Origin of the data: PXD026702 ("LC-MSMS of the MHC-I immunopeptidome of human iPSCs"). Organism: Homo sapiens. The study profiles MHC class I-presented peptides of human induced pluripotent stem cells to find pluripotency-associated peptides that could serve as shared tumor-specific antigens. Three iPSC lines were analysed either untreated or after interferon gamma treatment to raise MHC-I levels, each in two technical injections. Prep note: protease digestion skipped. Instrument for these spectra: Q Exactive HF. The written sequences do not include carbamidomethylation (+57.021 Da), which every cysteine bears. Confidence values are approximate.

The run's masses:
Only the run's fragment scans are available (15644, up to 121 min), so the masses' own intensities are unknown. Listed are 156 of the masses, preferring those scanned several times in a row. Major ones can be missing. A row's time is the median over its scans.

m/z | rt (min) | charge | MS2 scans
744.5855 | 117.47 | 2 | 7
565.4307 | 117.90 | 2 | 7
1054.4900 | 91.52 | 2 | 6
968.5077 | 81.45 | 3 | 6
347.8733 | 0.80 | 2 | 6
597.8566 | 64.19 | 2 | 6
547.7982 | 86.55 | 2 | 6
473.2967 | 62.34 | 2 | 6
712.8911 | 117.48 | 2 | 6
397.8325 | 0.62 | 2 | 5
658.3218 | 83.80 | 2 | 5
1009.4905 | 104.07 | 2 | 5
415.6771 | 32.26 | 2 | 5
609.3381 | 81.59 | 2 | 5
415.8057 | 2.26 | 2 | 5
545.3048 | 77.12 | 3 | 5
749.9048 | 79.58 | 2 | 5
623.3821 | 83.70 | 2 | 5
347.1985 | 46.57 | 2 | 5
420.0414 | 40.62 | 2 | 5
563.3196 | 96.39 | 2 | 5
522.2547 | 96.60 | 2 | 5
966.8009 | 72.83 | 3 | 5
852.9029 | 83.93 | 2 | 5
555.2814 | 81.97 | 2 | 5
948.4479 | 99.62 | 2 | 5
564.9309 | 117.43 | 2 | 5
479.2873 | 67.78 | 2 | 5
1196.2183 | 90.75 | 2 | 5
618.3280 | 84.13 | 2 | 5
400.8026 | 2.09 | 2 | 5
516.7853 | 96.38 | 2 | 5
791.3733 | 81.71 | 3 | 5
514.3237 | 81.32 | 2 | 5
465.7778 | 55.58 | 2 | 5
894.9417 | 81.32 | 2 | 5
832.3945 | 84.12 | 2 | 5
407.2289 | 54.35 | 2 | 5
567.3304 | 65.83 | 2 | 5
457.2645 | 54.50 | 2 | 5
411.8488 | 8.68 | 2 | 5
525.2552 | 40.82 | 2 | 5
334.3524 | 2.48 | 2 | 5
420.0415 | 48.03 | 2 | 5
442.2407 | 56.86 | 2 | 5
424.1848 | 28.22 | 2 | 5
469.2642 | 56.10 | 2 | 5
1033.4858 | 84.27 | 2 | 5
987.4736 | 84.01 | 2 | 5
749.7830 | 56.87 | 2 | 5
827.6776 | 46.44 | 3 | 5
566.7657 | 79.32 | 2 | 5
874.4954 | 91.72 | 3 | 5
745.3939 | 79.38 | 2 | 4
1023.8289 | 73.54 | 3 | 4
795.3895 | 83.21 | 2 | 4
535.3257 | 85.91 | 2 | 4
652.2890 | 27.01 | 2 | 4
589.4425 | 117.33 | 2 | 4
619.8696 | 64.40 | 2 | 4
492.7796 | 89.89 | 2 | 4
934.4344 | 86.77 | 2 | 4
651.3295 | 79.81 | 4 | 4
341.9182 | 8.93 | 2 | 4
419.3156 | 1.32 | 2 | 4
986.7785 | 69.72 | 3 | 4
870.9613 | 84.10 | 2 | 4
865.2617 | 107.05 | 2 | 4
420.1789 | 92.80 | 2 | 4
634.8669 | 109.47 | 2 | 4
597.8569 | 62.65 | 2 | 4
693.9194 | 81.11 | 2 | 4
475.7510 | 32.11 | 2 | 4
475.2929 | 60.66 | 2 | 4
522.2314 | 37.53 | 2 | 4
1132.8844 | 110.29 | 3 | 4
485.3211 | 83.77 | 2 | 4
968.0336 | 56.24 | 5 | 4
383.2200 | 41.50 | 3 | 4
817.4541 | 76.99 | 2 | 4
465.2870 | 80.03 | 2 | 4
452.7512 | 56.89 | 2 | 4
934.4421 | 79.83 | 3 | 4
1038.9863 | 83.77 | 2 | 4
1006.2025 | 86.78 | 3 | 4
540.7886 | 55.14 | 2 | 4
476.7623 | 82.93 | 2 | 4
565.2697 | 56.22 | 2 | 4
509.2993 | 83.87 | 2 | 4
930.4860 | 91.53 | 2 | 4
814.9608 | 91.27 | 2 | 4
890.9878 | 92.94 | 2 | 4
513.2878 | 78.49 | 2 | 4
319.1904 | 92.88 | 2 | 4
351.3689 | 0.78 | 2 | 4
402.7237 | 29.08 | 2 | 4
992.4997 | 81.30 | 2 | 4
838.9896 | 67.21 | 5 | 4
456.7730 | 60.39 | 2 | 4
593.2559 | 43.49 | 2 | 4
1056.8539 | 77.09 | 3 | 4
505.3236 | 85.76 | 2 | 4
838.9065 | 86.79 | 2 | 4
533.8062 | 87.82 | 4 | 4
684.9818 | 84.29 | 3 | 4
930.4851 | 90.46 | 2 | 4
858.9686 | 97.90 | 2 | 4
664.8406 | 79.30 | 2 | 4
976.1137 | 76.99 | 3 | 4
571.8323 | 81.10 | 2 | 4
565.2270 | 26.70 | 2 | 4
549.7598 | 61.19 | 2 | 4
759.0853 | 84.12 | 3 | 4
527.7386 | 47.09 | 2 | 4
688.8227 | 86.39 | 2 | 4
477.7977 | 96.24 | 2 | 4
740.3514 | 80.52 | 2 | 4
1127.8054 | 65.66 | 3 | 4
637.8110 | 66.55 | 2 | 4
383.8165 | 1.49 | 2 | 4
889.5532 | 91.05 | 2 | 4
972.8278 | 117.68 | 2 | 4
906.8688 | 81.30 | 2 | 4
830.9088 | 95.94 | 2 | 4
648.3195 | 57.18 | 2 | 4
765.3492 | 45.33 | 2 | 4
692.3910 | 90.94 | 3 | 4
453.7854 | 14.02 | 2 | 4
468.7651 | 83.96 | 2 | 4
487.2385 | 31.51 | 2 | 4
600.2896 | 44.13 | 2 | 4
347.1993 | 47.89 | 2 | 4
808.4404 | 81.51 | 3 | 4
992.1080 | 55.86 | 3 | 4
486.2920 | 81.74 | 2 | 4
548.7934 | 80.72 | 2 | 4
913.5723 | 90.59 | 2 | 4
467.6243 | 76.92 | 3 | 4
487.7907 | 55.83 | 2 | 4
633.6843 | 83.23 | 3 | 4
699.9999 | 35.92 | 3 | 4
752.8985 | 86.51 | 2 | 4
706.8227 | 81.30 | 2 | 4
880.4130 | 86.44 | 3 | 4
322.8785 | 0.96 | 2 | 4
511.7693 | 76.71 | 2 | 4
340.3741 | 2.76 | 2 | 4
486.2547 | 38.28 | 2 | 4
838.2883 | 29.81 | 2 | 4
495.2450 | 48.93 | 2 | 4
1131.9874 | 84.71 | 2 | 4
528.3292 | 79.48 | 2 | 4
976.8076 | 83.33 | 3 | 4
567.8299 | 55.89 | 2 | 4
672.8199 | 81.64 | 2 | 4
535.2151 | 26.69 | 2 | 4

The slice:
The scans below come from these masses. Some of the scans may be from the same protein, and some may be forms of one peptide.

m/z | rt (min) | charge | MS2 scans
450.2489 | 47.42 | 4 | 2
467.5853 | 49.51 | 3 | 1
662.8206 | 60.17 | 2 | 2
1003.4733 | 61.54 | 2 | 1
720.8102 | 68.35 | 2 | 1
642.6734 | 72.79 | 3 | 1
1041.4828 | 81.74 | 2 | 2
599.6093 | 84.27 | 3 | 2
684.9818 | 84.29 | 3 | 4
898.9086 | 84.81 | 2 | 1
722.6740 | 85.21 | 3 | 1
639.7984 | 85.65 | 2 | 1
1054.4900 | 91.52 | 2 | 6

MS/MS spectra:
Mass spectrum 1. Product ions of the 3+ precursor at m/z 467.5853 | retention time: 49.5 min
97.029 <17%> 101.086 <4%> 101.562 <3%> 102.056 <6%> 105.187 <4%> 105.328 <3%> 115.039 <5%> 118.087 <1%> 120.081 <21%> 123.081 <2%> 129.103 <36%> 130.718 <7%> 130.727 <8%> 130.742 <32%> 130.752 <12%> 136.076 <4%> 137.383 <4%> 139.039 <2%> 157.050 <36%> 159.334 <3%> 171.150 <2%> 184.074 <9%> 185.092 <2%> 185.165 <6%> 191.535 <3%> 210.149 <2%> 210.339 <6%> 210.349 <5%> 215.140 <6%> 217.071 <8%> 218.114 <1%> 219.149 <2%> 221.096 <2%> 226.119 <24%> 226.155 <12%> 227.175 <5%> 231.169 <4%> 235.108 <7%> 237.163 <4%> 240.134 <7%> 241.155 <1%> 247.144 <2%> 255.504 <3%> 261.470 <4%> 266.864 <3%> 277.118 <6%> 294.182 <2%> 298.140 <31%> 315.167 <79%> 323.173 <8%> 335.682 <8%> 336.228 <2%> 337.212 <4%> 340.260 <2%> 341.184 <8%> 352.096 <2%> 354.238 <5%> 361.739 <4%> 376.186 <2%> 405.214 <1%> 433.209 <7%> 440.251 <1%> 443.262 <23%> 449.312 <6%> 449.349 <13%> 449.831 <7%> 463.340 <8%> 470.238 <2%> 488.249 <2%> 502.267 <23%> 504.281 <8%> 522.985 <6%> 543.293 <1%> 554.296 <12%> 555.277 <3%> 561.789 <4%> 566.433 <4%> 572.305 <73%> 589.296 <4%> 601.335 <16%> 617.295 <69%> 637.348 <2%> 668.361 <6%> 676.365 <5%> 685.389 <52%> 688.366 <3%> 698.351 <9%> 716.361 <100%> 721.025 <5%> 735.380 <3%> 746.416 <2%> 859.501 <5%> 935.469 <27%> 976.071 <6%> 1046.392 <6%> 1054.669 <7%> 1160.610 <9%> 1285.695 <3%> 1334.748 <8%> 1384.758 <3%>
Matches:
1) DPKFEVIEKPQA (99%)
From: ATP synthase peripheral stalk subunit F6, mitochondrial (ATP5PF, P18859)
Ions assigned: 102.056 = immonium E | 120.081 = immonium F | 185.092 = a2 | 218.114 = y2 | 226.119 = int PQ | 226.155 = int PK | 277.118 = int FE | 298.140 = y3-NH3 | 315.167 = y3 | 323.173 = b3-H2O | 341.184 = b3 | 376.186 = int FEV | 405.214 = int KFE | 443.262 = y4 | 470.238 = b4-H2O | 488.249 = b4 | 502.267 = int PKFE | 504.281 = int KFEV | 554.296 = y5-H2O | 555.277 = y5-NH3 | 572.305 = y5 | 589.296 = a5 | 601.335 = int PKFEV | 617.295 = b5 | 668.361 = y6-NH3 | 685.389 = y6 | 688.366 = a6 | 698.351 = b6-H2O | 716.361 = b6

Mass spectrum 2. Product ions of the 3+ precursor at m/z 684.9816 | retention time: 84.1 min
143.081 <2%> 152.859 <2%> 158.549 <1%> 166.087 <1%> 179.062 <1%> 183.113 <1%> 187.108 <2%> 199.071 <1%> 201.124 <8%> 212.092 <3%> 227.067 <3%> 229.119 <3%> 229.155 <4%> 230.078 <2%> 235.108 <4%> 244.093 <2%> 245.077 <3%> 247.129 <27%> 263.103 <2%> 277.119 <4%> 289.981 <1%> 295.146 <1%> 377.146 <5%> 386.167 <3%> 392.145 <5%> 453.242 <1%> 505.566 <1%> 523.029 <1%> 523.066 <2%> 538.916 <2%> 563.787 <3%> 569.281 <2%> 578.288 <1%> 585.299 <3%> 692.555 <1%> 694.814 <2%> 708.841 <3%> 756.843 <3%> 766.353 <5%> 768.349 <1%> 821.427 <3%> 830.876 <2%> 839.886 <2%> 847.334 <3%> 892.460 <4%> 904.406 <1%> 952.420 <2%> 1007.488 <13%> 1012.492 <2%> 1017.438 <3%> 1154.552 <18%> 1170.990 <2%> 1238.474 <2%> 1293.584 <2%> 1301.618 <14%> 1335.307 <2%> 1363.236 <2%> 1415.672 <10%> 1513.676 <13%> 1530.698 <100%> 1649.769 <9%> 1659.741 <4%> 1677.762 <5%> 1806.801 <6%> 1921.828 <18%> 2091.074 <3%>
Matches:
1) AANEKAVHADFFNDFEDL (99%)
From: COP9 signalosome complex subunit 9 (COPS9, Q8WXC6)
Ions assigned: 143.081 = b2 | 227.067 = int ED-H2O | 229.119 = y2-H2O | 230.078 = int ND | 235.108 = int DF-CO | 244.093 = int NE | 245.077 = int ED | 247.129 = y2 | 263.103 = int DF | 277.119 = int FE | 295.146 = int FF | 377.146 = int FND | 386.167 = b4 | 392.145 = int DFE | 585.299 = b6 | 756.843 = b14-H2O++ | 821.427 = b8 | 830.876 = b15-NH3++ | 892.460 = b9 | 952.420 = b17-H2O++ | 1007.488 = b10 | 1154.552 = b11 | 1301.618 = b12 | 1415.672 = b13 | 1513.676 = b14-NH3 | 1530.698 = b14 | 1649.769 = y14-H2O | 1659.741 = b15-H2O | 1677.762 = b15 | 1806.801 = b16 | 1921.828 = b17

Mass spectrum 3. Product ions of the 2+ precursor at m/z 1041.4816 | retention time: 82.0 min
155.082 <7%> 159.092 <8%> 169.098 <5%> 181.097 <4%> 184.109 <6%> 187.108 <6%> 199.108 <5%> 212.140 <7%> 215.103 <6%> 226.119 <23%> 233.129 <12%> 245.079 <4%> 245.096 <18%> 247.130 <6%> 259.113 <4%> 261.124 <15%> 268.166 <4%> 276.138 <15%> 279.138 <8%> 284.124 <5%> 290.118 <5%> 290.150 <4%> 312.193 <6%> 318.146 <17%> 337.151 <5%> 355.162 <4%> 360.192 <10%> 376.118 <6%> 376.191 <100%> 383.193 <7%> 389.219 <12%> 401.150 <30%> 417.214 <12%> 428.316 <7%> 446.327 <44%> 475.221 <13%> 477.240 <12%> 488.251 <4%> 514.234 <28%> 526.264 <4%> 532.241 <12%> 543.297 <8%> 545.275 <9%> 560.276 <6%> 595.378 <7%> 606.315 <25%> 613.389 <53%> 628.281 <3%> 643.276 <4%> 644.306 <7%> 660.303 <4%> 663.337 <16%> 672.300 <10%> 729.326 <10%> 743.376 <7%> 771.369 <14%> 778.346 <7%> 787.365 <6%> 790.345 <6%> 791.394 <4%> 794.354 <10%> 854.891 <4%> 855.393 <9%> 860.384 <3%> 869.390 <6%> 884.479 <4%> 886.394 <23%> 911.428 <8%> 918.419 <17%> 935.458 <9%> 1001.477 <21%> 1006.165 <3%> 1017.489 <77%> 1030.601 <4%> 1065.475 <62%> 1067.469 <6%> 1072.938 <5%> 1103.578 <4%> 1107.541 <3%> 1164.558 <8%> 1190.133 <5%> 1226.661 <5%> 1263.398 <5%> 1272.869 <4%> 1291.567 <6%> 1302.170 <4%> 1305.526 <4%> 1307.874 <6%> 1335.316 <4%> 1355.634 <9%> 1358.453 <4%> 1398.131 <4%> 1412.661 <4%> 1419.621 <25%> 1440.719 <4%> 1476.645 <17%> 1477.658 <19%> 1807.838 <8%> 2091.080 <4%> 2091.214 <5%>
Matches:
1) M(ox)KPAVDEMFPEGAGPYVDL (98%)
From: COP9 signalosome complex subunit 9 (COPS9, Q8WXC6)
Ions assigned: 212.140 = b2-CH4SO | 226.119 = int AGP | 247.130 = y2 | 259.113 = b2-NH3 | 268.166 = int PAV | 276.138 = b2 | 284.124 = int PEG | 318.146 = int GPY | 355.162 = int PEGA | 360.192 = int PYV | 376.118 = int DEM | 383.193 = int PAVD | 417.214 = int GPYV | 475.221 = int PYVD | 543.297 = b5 | 606.315 = y5 | 643.276 = int PAVDEM | 663.337 = y6 | 778.346 = b15-H2O++ | 787.365 = b7 | 791.394 = y8 | 1001.477 = b9-CH4SO | 1017.489 = y10 | 1065.475 = b9 | 1164.558 = y11 | 1291.567 = b11 | 1355.634 = b13-CH4SO | 1412.661 = b14-CH4SO | 1419.621 = b13 | 1476.645 = b14 | 1477.658 = b14 isotope

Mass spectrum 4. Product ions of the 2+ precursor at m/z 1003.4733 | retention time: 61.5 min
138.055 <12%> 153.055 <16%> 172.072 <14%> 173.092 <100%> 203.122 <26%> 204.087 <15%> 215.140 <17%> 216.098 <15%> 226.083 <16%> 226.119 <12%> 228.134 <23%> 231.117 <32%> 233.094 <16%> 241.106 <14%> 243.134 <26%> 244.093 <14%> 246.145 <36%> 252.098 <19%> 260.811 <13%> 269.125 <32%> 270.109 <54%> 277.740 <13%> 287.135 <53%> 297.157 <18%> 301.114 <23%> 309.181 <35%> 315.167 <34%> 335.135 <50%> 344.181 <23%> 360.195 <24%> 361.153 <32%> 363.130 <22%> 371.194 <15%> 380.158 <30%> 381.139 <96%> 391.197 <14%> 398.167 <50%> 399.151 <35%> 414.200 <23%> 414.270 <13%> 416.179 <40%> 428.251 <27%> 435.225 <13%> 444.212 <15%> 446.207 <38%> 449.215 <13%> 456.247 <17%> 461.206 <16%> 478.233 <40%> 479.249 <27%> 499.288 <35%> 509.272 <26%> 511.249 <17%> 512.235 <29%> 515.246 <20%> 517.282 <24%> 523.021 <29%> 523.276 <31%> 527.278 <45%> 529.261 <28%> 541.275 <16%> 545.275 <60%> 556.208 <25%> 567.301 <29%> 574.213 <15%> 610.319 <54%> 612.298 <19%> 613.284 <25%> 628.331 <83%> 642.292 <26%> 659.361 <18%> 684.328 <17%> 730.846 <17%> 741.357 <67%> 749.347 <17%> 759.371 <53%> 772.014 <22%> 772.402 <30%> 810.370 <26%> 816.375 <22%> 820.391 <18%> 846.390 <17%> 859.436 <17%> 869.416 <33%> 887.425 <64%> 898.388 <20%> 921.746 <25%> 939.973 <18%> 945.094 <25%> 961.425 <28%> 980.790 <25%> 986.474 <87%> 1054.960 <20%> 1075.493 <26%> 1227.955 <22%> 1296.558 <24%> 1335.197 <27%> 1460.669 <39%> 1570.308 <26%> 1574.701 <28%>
Matches:
1) MVSAGVLNSSEETATIENGP (99%)
From: Endogenous retrovirus group K member 8 Rec protein (ERVK-8, P61575)
Ions assigned: 173.092 = y2 | 203.122 = a2 | 216.098 = int SAG | 228.134 = int AGV | 231.117 = b2 | 269.125 = y3-H2O | 270.109 = y3-NH3 | 287.135 = y3 | 297.157 = int LNS-H2O | 301.114 = int ENG | 315.167 = int LNS | 344.181 = int TIE | 398.167 = y4-H2O | 399.151 = y4-NH3 | 414.200 = int IENG | 416.179 = y4 | 446.207 = b5 | 511.249 = y5-H2O | 512.235 = y5-NH3 | 517.282 = a6 | 529.261 = y5 | 545.275 = b6 | 612.298 = y6-H2O | 613.284 = y6-NH3 | 772.402 = b8 | 859.436 = b9 | 1460.669 = b15-NH3

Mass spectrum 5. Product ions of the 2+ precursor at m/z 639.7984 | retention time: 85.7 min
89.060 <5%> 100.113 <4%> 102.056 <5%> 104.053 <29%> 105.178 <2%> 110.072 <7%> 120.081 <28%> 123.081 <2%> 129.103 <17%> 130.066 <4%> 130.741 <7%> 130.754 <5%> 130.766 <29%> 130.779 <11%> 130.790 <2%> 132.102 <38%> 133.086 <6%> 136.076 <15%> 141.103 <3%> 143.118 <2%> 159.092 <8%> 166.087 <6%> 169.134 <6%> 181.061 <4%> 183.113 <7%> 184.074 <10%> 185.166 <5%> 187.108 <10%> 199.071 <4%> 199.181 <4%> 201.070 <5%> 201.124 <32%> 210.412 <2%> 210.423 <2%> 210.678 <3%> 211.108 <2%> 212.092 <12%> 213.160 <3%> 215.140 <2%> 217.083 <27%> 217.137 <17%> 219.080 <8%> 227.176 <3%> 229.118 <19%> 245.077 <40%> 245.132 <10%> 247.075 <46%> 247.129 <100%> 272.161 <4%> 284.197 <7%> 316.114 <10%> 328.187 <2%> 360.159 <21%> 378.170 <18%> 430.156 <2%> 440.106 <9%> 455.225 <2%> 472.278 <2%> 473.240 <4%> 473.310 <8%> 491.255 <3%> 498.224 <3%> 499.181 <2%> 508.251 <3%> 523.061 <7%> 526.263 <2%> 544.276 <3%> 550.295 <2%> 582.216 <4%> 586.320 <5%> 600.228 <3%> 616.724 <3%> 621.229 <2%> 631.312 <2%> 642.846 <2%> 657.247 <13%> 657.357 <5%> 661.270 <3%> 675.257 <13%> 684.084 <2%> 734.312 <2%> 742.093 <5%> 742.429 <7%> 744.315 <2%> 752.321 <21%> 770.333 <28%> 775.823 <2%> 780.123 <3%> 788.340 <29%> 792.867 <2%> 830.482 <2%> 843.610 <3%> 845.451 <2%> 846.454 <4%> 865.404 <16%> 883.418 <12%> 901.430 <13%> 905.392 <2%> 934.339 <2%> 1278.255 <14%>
Matches:
1) DEAGGSTGLLMDL (99%)
From: COP9 signalosome complex subunit 9 (COPS9, Q8WXC6)
Ions assigned: 102.056 = immonium E | 104.053 = immonium M | 132.102 = y1 | 199.181 = int LL-CO | 217.083 = a2 | 217.137 = int LM-CO | 219.080 = int MD-CO | 227.176 = int LL | 229.118 = y2-H2O | 245.077 = b2 | 245.132 = int LM | 247.075 = int MD | 247.129 = y2 | 272.161 = int TGL | 284.197 = int GLL | 316.114 = b3 | 360.159 = y3-H2O | 378.170 = y3 | 430.156 = b5 | 473.240 = y4-H2O | 491.255 = y4 | 499.181 = b6-H2O | 600.228 = b7-H2O | 657.247 = b8-H2O | 675.257 = b8 | 770.333 = b9-H2O | 788.340 = b9 | 883.418 = b10-H2O | 901.430 = b10

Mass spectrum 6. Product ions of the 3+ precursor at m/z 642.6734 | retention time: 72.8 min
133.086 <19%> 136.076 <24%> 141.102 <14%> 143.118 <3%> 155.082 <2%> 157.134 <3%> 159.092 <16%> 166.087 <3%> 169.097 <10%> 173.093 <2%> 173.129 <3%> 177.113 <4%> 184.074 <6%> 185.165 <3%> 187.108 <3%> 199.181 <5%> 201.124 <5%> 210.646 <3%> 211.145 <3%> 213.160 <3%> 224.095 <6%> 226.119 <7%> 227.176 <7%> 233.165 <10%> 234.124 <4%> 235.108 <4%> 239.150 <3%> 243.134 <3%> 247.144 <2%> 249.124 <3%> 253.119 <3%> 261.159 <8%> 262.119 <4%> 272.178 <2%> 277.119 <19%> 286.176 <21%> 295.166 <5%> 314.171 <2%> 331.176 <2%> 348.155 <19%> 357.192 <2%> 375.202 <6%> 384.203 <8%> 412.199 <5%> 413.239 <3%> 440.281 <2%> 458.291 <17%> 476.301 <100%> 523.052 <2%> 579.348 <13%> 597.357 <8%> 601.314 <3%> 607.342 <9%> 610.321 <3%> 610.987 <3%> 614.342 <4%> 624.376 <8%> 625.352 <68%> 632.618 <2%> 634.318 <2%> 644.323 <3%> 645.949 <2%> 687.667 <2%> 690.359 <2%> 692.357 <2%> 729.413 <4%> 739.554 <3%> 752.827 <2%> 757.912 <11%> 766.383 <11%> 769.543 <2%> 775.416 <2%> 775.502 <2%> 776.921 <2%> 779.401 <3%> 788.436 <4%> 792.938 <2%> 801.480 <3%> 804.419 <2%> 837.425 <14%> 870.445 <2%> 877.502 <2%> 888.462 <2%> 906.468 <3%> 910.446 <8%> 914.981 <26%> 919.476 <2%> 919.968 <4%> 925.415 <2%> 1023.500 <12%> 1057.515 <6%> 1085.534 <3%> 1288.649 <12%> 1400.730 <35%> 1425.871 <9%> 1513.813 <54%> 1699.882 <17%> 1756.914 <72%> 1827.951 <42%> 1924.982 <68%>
Matches: unidentified

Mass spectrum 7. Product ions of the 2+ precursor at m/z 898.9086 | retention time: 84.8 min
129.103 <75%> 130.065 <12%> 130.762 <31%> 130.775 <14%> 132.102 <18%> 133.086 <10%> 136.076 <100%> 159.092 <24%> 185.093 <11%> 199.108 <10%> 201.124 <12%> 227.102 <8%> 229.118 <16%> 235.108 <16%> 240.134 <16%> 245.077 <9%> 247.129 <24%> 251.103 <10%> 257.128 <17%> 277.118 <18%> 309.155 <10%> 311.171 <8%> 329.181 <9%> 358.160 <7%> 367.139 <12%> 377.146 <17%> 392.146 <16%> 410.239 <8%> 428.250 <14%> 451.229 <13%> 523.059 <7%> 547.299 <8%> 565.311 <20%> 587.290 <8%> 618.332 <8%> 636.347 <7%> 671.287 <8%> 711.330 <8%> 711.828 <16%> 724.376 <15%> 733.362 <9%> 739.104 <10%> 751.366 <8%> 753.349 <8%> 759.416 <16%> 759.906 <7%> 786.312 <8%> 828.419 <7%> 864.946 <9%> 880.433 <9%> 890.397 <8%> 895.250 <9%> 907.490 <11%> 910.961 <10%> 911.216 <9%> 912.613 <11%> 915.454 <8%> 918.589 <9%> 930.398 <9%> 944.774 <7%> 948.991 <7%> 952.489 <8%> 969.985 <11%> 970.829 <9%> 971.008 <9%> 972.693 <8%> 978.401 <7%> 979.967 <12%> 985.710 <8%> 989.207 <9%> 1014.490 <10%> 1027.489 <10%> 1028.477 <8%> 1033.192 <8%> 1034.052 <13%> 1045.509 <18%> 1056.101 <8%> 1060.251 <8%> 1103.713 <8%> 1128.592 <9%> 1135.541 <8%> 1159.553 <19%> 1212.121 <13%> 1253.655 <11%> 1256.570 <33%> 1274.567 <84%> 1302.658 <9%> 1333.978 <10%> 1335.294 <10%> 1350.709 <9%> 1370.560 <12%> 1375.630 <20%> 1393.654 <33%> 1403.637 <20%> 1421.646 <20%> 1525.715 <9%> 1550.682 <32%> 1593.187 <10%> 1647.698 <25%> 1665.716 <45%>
Relative to scan 2, this peptide measures about 256.12 Da lighter. Shared peaks include that scan's y2. Moved by the same mass: scan 2's b6 to 329.181 (b3 here), b8 to 565.311 (b5 here), b9 to 636.347 (b6 here), b10 to 751.366 (b7 here), b12 to 1045.509 (b9 here).
Matches:
1) EKAVHADFFNDFEDL (99%)
From: COP9 signalosome complex subunit 9 (COPS9, Q8WXC6)
Ions assigned: 132.102 = y1 | 229.118 = y2-H2O | 240.134 = b2-H2O | 247.129 = y2 | 311.171 = b3-H2O | 329.181 = b3 | 358.160 = y3-H2O | 377.146 = int FND | 392.146 = int DFE | 410.239 = b4-H2O | 428.250 = b4 | 547.299 = b5-H2O | 565.311 = b5 | 618.332 = b6-H2O | 636.347 = b6 | 711.330 = b12++ | 733.362 = b7-H2O | 751.366 = b7 | 880.433 = b8-H2O | 890.397 = p-NH3++ | 1027.489 = b9-H2O | 1028.477 = b9-NH3 | 1045.509 = b9 | 1159.553 = b10 | 1256.570 = b11-H2O | 1274.567 = b11 | 1393.654 = a12 | 1403.637 = b12-H2O | 1421.646 = b12 | 1550.682 = b13 | 1647.698 = b14-H2O | 1665.716 = b14

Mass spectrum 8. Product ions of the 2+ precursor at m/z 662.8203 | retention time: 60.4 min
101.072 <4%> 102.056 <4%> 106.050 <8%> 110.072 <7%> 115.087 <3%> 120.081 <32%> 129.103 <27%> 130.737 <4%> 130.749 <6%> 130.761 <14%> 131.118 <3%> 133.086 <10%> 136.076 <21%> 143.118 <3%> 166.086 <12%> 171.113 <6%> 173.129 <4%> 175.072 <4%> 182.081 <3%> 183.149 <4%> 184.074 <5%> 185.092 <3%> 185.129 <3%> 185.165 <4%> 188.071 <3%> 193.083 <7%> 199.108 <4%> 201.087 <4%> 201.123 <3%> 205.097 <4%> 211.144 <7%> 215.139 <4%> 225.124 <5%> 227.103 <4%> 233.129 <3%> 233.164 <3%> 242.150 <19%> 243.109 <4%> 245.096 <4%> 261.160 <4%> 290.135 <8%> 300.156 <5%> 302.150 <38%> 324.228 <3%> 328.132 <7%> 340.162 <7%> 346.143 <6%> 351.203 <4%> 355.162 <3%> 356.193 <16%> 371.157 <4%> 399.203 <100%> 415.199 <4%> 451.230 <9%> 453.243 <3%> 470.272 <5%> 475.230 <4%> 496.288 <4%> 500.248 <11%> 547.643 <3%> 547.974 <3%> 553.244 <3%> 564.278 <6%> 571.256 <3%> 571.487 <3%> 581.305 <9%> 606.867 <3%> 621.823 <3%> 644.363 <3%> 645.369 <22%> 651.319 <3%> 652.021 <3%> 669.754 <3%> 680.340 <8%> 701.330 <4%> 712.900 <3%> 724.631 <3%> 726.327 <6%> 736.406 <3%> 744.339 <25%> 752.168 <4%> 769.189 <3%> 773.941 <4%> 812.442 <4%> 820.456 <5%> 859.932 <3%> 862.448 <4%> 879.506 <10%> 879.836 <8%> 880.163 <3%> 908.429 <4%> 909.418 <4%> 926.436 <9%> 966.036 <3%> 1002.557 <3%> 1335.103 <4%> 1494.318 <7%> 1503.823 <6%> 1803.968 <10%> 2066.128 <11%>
Matches:
1) LQNPQPM(ox)TPPW (99%)
From: PAT complex subunit Asterix (WDR83OS, Q9Y284)
Ions assigned: 101.072 = immonium Q | 205.097 = y1 | 225.124 = b2-NH3 | 242.150 = b2 | 302.150 = y2 | 328.132 = int PM(ox)T-H2O | 340.162 = int QNP | 346.143 = int PM(ox)T | 356.193 = b3 | 399.203 = y3 | 453.243 = b4 | 500.248 = y4 | 564.278 = b5-NH3 | 571.256 = int PQPM(ox)T | 581.305 = b5 | 680.340 = y6-CH4SO | 726.327 = y6-H2O | 744.339 = y6 | 862.448 = b8-CH4SO | 908.429 = b8-H2O | 909.418 = b8-NH3 | 926.436 = b8

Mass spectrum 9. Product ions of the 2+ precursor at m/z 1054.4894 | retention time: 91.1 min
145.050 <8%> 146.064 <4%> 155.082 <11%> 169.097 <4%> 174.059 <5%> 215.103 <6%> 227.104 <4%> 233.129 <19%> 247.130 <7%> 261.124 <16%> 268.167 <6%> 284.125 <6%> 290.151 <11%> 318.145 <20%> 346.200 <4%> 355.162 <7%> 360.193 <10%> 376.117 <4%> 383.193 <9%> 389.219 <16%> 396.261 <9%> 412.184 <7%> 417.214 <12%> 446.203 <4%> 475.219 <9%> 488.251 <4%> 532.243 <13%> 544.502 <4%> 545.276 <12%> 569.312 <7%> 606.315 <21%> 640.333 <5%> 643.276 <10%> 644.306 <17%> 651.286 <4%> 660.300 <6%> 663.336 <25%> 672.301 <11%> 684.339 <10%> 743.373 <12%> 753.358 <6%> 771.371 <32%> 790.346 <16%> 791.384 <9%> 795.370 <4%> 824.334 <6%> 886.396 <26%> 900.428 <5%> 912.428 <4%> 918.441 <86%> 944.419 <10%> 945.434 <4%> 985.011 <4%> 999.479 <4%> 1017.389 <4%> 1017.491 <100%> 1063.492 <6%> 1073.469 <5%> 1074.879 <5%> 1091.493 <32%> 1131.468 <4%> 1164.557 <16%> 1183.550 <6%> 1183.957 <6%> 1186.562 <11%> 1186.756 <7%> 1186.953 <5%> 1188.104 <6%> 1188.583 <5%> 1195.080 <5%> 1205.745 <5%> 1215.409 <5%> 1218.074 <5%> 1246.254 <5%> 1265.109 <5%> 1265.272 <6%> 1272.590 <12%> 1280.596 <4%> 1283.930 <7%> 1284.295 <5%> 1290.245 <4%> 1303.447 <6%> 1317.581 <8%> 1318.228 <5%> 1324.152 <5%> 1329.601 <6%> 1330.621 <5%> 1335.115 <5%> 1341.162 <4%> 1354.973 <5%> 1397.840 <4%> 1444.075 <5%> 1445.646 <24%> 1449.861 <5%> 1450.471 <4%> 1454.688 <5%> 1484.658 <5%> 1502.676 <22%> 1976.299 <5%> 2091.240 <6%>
Against scan 3, this peptide measures about 26.02 Da heavier. Shared peaks include that scan's y2, y5, y6, y8, y10 and y11. Moved by the same mass: scan 3's b5 to 569.312, b9 to 1091.493, b11 to 1317.581, b13 to 1445.646, b14 to 1502.676.
Matches:
1) (ac)-MKPAVDEMFPEGAGPYVDL (98%)
From: COP9 signalosome complex subunit 9 (COPS9, Q8WXC6)
Ions assigned: 146.064 = a1 | 174.059 = b1 | 247.130 = y2 | 268.167 = int PAV | 284.125 = int PEG | 318.145 = int GPY | 346.200 = y3 | 355.162 = int PEGA | 360.193 = int PYV | 376.117 = int DEM | 383.193 = int PAVD | 396.261 = int KPAV | 412.184 = int PEGAG | 417.214 = int GPYV | 475.219 = int PYVD | 569.312 = b5 | 606.315 = y5 | 643.276 = int PAVDEM | 663.336 = y6 | 684.339 = b6 | 791.384 = y8 | 795.370 = b7-H2O | 944.419 = b8 | 999.479 = y10-H2O | 1017.491 = y10 | 1063.492 = a9 | 1073.469 = b9-H2O | 1091.493 = b9 | 1164.557 = y11 | 1317.581 = b11 | 1445.646 = b13 | 1484.658 = b14-H2O | 1502.676 = b14

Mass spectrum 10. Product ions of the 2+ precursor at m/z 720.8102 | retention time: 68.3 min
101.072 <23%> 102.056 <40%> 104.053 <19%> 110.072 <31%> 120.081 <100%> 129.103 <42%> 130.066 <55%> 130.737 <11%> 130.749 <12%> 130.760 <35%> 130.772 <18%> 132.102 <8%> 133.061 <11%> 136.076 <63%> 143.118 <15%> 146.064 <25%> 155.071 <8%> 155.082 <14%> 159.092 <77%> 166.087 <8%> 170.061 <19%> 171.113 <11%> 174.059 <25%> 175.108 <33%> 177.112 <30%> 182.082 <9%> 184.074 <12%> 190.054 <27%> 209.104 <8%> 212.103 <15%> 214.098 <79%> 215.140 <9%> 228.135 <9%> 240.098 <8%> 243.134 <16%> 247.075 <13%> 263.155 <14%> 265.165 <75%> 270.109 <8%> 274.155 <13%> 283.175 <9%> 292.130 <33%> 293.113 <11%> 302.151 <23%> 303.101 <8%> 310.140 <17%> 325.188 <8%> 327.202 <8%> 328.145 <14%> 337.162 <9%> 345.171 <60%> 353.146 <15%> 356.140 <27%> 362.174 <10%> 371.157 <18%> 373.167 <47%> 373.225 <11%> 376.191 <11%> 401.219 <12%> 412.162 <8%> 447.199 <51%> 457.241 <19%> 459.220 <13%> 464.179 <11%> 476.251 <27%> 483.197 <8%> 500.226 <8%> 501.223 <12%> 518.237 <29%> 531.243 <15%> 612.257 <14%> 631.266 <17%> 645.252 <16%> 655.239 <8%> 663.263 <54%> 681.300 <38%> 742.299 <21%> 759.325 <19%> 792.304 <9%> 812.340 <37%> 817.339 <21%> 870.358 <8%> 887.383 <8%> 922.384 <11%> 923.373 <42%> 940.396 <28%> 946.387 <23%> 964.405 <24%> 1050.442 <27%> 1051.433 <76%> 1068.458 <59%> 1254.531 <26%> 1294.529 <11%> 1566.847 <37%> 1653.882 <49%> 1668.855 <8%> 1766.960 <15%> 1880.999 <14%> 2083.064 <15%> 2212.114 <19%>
Matches:
1) WWQQMYAHQY (99%)
From: Homocysteine-responsive endoplasmic reticulum-resident ubiquitin-like domain member 2 protein (HERPUD2, Q9BSE4)
Ions assigned: 101.072 = immonium Q | 104.053 = immonium M | 110.072 = immonium H | 136.076 = immonium Y | 159.092 = immonium W | 182.082 = y1 | 292.130 = y2-H2O | 293.113 = y2-NH3 | 310.140 = y2 | 337.162 = int AHQ | 345.171 = a2 | 373.167 = b2 | 447.199 = y3 | 500.226 = y4-H2O | 501.223 = b3 | 518.237 = y4 | 612.257 = b4-NH3 | 681.300 = y5 | 812.340 = y6 | 940.396 = y7 | 1051.433 = y8-NH3 | 1068.458 = y8 | 1254.531 = y9

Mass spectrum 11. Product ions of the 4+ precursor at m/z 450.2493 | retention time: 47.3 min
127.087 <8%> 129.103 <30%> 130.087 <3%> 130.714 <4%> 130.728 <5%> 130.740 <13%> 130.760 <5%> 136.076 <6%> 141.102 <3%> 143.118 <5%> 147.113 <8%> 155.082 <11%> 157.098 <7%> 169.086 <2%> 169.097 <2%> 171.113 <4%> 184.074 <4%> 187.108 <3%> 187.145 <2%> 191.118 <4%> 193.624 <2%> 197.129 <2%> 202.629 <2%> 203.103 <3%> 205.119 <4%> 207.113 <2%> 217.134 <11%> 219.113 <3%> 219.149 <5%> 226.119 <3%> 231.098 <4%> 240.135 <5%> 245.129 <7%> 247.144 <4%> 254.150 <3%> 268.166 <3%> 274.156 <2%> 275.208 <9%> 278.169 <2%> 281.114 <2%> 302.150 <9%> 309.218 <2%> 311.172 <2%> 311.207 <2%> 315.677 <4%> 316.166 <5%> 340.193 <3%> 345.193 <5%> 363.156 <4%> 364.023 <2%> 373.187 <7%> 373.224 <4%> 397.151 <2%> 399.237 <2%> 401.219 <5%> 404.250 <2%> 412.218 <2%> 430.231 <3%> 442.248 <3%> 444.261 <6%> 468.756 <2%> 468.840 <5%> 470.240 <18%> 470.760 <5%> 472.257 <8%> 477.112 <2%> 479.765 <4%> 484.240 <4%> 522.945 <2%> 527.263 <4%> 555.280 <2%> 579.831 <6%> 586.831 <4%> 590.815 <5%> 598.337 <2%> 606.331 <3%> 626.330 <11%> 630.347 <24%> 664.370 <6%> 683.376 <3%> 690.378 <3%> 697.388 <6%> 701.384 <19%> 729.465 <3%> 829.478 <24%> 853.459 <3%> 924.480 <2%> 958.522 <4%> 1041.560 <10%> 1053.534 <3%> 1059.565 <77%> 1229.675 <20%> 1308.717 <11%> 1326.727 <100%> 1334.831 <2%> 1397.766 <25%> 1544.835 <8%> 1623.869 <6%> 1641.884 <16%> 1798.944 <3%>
Matches:
1) VGPFAPGITEKAPEEKK (99%)
From: Perilipin-3 (PLIN3, O60664)
Ions assigned: 127.087 = int GP-CO | 129.103 = a2 | 130.087 = y1-NH3 | 141.102 = int AP-CO | 143.118 = int GI-CO | 147.113 = y1 | 155.082 = int GP | 157.098 = b2 | 169.097 = int AP | 171.113 = int GI | 191.118 = int FA-CO | 193.624 = y3-H2O++ | 202.629 = y3++ | 203.103 = int TE-CO | 217.134 = int PF-CO | 219.113 = int FA | 226.119 = int APG | 231.098 = int TE | 245.129 = int PF | 254.150 = b3 | 268.166 = int PGI | 275.208 = y2 | 302.150 = int GPF | 315.677 = y5++ | 316.166 = int PFA | 373.187 = int GPFA | 373.224 = a4 | 401.219 = b4 | 404.250 = y3 | 430.231 = int TEKA | 444.261 = a5 | 470.240 = int PFAPG | 470.760 = y8-H2O++ | 472.257 = b5 | 479.765 = y8++ | 484.240 = int PEEK | 586.831 = y10++ | 598.337 = a7 | 606.331 = y11-H2O++ | 626.330 = b7 | 630.347 = y5 | 683.376 = y6-H2O | 690.378 = y13-H2O++ | 701.384 = y6 | 829.478 = y7 | 958.522 = y8 | 1041.560 = y9-H2O | 1059.565 = y9 | 1229.675 = y11 | 1308.717 = y12-H2O | 1326.727 = y12 | 1397.766 = y13 | 1544.835 = y14 | 1623.869 = y15-H2O | 1641.884 = y15

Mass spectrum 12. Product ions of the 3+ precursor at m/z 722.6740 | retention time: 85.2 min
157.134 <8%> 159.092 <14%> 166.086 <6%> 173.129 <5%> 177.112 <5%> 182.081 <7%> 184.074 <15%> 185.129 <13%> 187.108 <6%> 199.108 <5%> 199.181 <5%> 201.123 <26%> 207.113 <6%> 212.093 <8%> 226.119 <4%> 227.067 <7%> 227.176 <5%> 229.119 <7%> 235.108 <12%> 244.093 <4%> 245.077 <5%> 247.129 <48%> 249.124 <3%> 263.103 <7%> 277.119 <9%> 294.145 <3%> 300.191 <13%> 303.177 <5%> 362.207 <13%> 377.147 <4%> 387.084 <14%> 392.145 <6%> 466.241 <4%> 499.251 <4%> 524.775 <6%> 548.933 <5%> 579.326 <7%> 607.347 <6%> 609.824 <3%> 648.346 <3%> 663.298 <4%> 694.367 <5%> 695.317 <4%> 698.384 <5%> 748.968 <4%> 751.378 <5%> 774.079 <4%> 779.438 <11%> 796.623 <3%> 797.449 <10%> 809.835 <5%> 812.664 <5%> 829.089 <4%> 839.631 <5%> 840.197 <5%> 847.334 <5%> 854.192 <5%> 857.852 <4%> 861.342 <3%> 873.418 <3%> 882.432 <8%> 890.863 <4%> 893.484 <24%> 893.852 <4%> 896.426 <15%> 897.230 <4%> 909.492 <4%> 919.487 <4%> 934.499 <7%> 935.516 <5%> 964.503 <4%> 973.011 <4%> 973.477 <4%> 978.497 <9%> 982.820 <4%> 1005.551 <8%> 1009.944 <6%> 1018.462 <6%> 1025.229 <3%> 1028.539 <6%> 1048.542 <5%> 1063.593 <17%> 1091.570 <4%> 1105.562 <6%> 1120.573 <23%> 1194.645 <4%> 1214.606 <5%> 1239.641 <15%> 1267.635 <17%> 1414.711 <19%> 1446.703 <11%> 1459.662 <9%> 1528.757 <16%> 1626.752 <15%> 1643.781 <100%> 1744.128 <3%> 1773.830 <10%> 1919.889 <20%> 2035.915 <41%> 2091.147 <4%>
Compared with scan 2, this peptide measures about 113.08 Da heavier. Recurring here: scan 2's y2. Moved by the same mass: scan 2's b4 to 499.251 (b5 here), b6 to 698.384 (b7 here), b9 to 1005.551 (b10 here), b10 to 1120.573 (b11 here), b11 to 1267.635 (b12 here).
Matches:
1) LAANEKAVHADFFNDFEDL (99%)
From: COP9 signalosome complex subunit 9 (COPS9, Q8WXC6)
Ions assigned: 157.134 = a2 | 185.129 = b2 | 227.067 = int ED-H2O | 229.119 = y2-H2O | 235.108 = int DF-CO | 244.093 = int NE | 245.077 = int ED | 247.129 = y2 | 249.124 = int FE-CO | 263.103 = int DF | 277.119 = int FE | 377.147 = int FND | 392.145 = int DFE | 499.251 = b5 | 698.384 = b7 | 779.438 = b8-H2O | 797.449 = b8 | 1005.551 = b10 | 1018.462 = y18-NH3++ | 1120.573 = b11 | 1239.641 = a12 | 1267.635 = b12 | 1414.711 = b13 | 1528.757 = b14 | 1626.752 = b15-NH3 | 1643.781 = b15 | 1773.830 = b16-NH3 | 1919.889 = b17 | 2035.915 = y18-NH3

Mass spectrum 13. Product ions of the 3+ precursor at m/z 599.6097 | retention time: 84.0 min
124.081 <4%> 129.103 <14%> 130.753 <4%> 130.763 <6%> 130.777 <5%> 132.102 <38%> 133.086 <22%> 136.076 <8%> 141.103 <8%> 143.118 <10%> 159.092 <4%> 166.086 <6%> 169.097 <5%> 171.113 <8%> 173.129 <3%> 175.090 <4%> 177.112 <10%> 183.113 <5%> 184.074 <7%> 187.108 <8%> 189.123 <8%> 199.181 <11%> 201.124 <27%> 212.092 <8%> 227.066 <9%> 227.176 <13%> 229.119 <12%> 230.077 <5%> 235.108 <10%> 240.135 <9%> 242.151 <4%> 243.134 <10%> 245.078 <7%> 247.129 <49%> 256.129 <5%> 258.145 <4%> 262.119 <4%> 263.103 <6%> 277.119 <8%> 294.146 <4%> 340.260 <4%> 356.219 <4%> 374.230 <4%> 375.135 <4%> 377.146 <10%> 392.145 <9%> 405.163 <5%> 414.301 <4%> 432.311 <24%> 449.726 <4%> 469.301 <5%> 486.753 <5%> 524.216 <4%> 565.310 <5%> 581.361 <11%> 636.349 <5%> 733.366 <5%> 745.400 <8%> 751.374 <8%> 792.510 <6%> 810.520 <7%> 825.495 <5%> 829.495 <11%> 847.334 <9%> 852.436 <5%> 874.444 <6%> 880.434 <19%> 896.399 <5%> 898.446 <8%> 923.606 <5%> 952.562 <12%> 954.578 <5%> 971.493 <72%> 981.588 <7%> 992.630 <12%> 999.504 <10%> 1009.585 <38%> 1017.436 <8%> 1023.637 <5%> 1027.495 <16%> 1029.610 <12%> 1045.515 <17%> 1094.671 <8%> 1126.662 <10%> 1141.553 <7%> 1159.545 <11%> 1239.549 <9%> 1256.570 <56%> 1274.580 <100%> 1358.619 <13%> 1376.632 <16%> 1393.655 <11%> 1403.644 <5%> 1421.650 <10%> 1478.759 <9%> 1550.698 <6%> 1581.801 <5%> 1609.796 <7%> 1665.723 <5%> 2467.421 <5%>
Same neutral mass as scan 7, in a different charge state. The peaks in common include that scan's b9, b10, b11, b12, b13, b14, y1 and y2.
Matches:
1) EKAVHADFFNDFEDL (99%)
From: COP9 signalosome complex subunit 9 (COPS9, Q8WXC6)
Ions assigned: 132.102 = y1 | 229.119 = y2-H2O | 240.135 = b2-H2O | 247.129 = y2 | 258.145 = b2 | 377.146 = int FND | 392.145 = int DFE | 449.726 = b8++ | 524.216 = int DFFN | 565.310 = b5 | 636.349 = b6 | 733.366 = b7-H2O | 751.374 = b7 | 880.434 = b8-H2O | 898.446 = b8 | 1027.495 = b9-H2O | 1045.515 = b9 | 1141.553 = b10-H2O | 1159.545 = b10 | 1256.570 = b11-H2O | 1274.580 = b11 | 1393.655 = a12 | 1403.644 = b12-H2O | 1421.650 = b12 | 1550.698 = b13 | 1665.723 = b14

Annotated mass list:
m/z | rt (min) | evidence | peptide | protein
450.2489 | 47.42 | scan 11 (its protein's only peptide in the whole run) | VGPFAPGITEKAPEEKK | PLIN3 (rests on one peptide)
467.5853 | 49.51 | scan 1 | DPKFEVIEKPQA | ATP5PF
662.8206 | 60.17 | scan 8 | LQNPQPM(ox)TPPW | WDR83OS
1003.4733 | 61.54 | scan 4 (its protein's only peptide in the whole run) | MVSAGVLNSSEETATIENGP | ERVK-8 (rests on one peptide)
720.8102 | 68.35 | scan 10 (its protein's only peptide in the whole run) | WWQQMYAHQY | HERPUD2 (rests on one peptide)
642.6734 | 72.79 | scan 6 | unlabelled | -
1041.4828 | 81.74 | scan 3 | M(ox)KPAVDEMFPEGAGPYVDL | COPS9
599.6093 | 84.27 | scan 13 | EKAVHADFFNDFEDL | COPS9
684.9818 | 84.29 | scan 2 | AANEKAVHADFFNDFEDL | COPS9
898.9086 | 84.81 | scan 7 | EKAVHADFFNDFEDL | COPS9
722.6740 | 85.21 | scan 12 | LAANEKAVHADFFNDFEDL | COPS9
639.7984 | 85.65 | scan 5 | DEAGGSTGLLMDL | COPS9
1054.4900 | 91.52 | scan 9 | (ac)-MKPAVDEMFPEGAGPYVDL | COPS9

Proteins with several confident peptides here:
- Scans 2, 3, 5, 7, 9, 12 and 13: 5 peptides of COP9 signalosome complex subunit 9 (COPS9, Q8WXC6). These scans cover residues 1-50 of its 57 residues.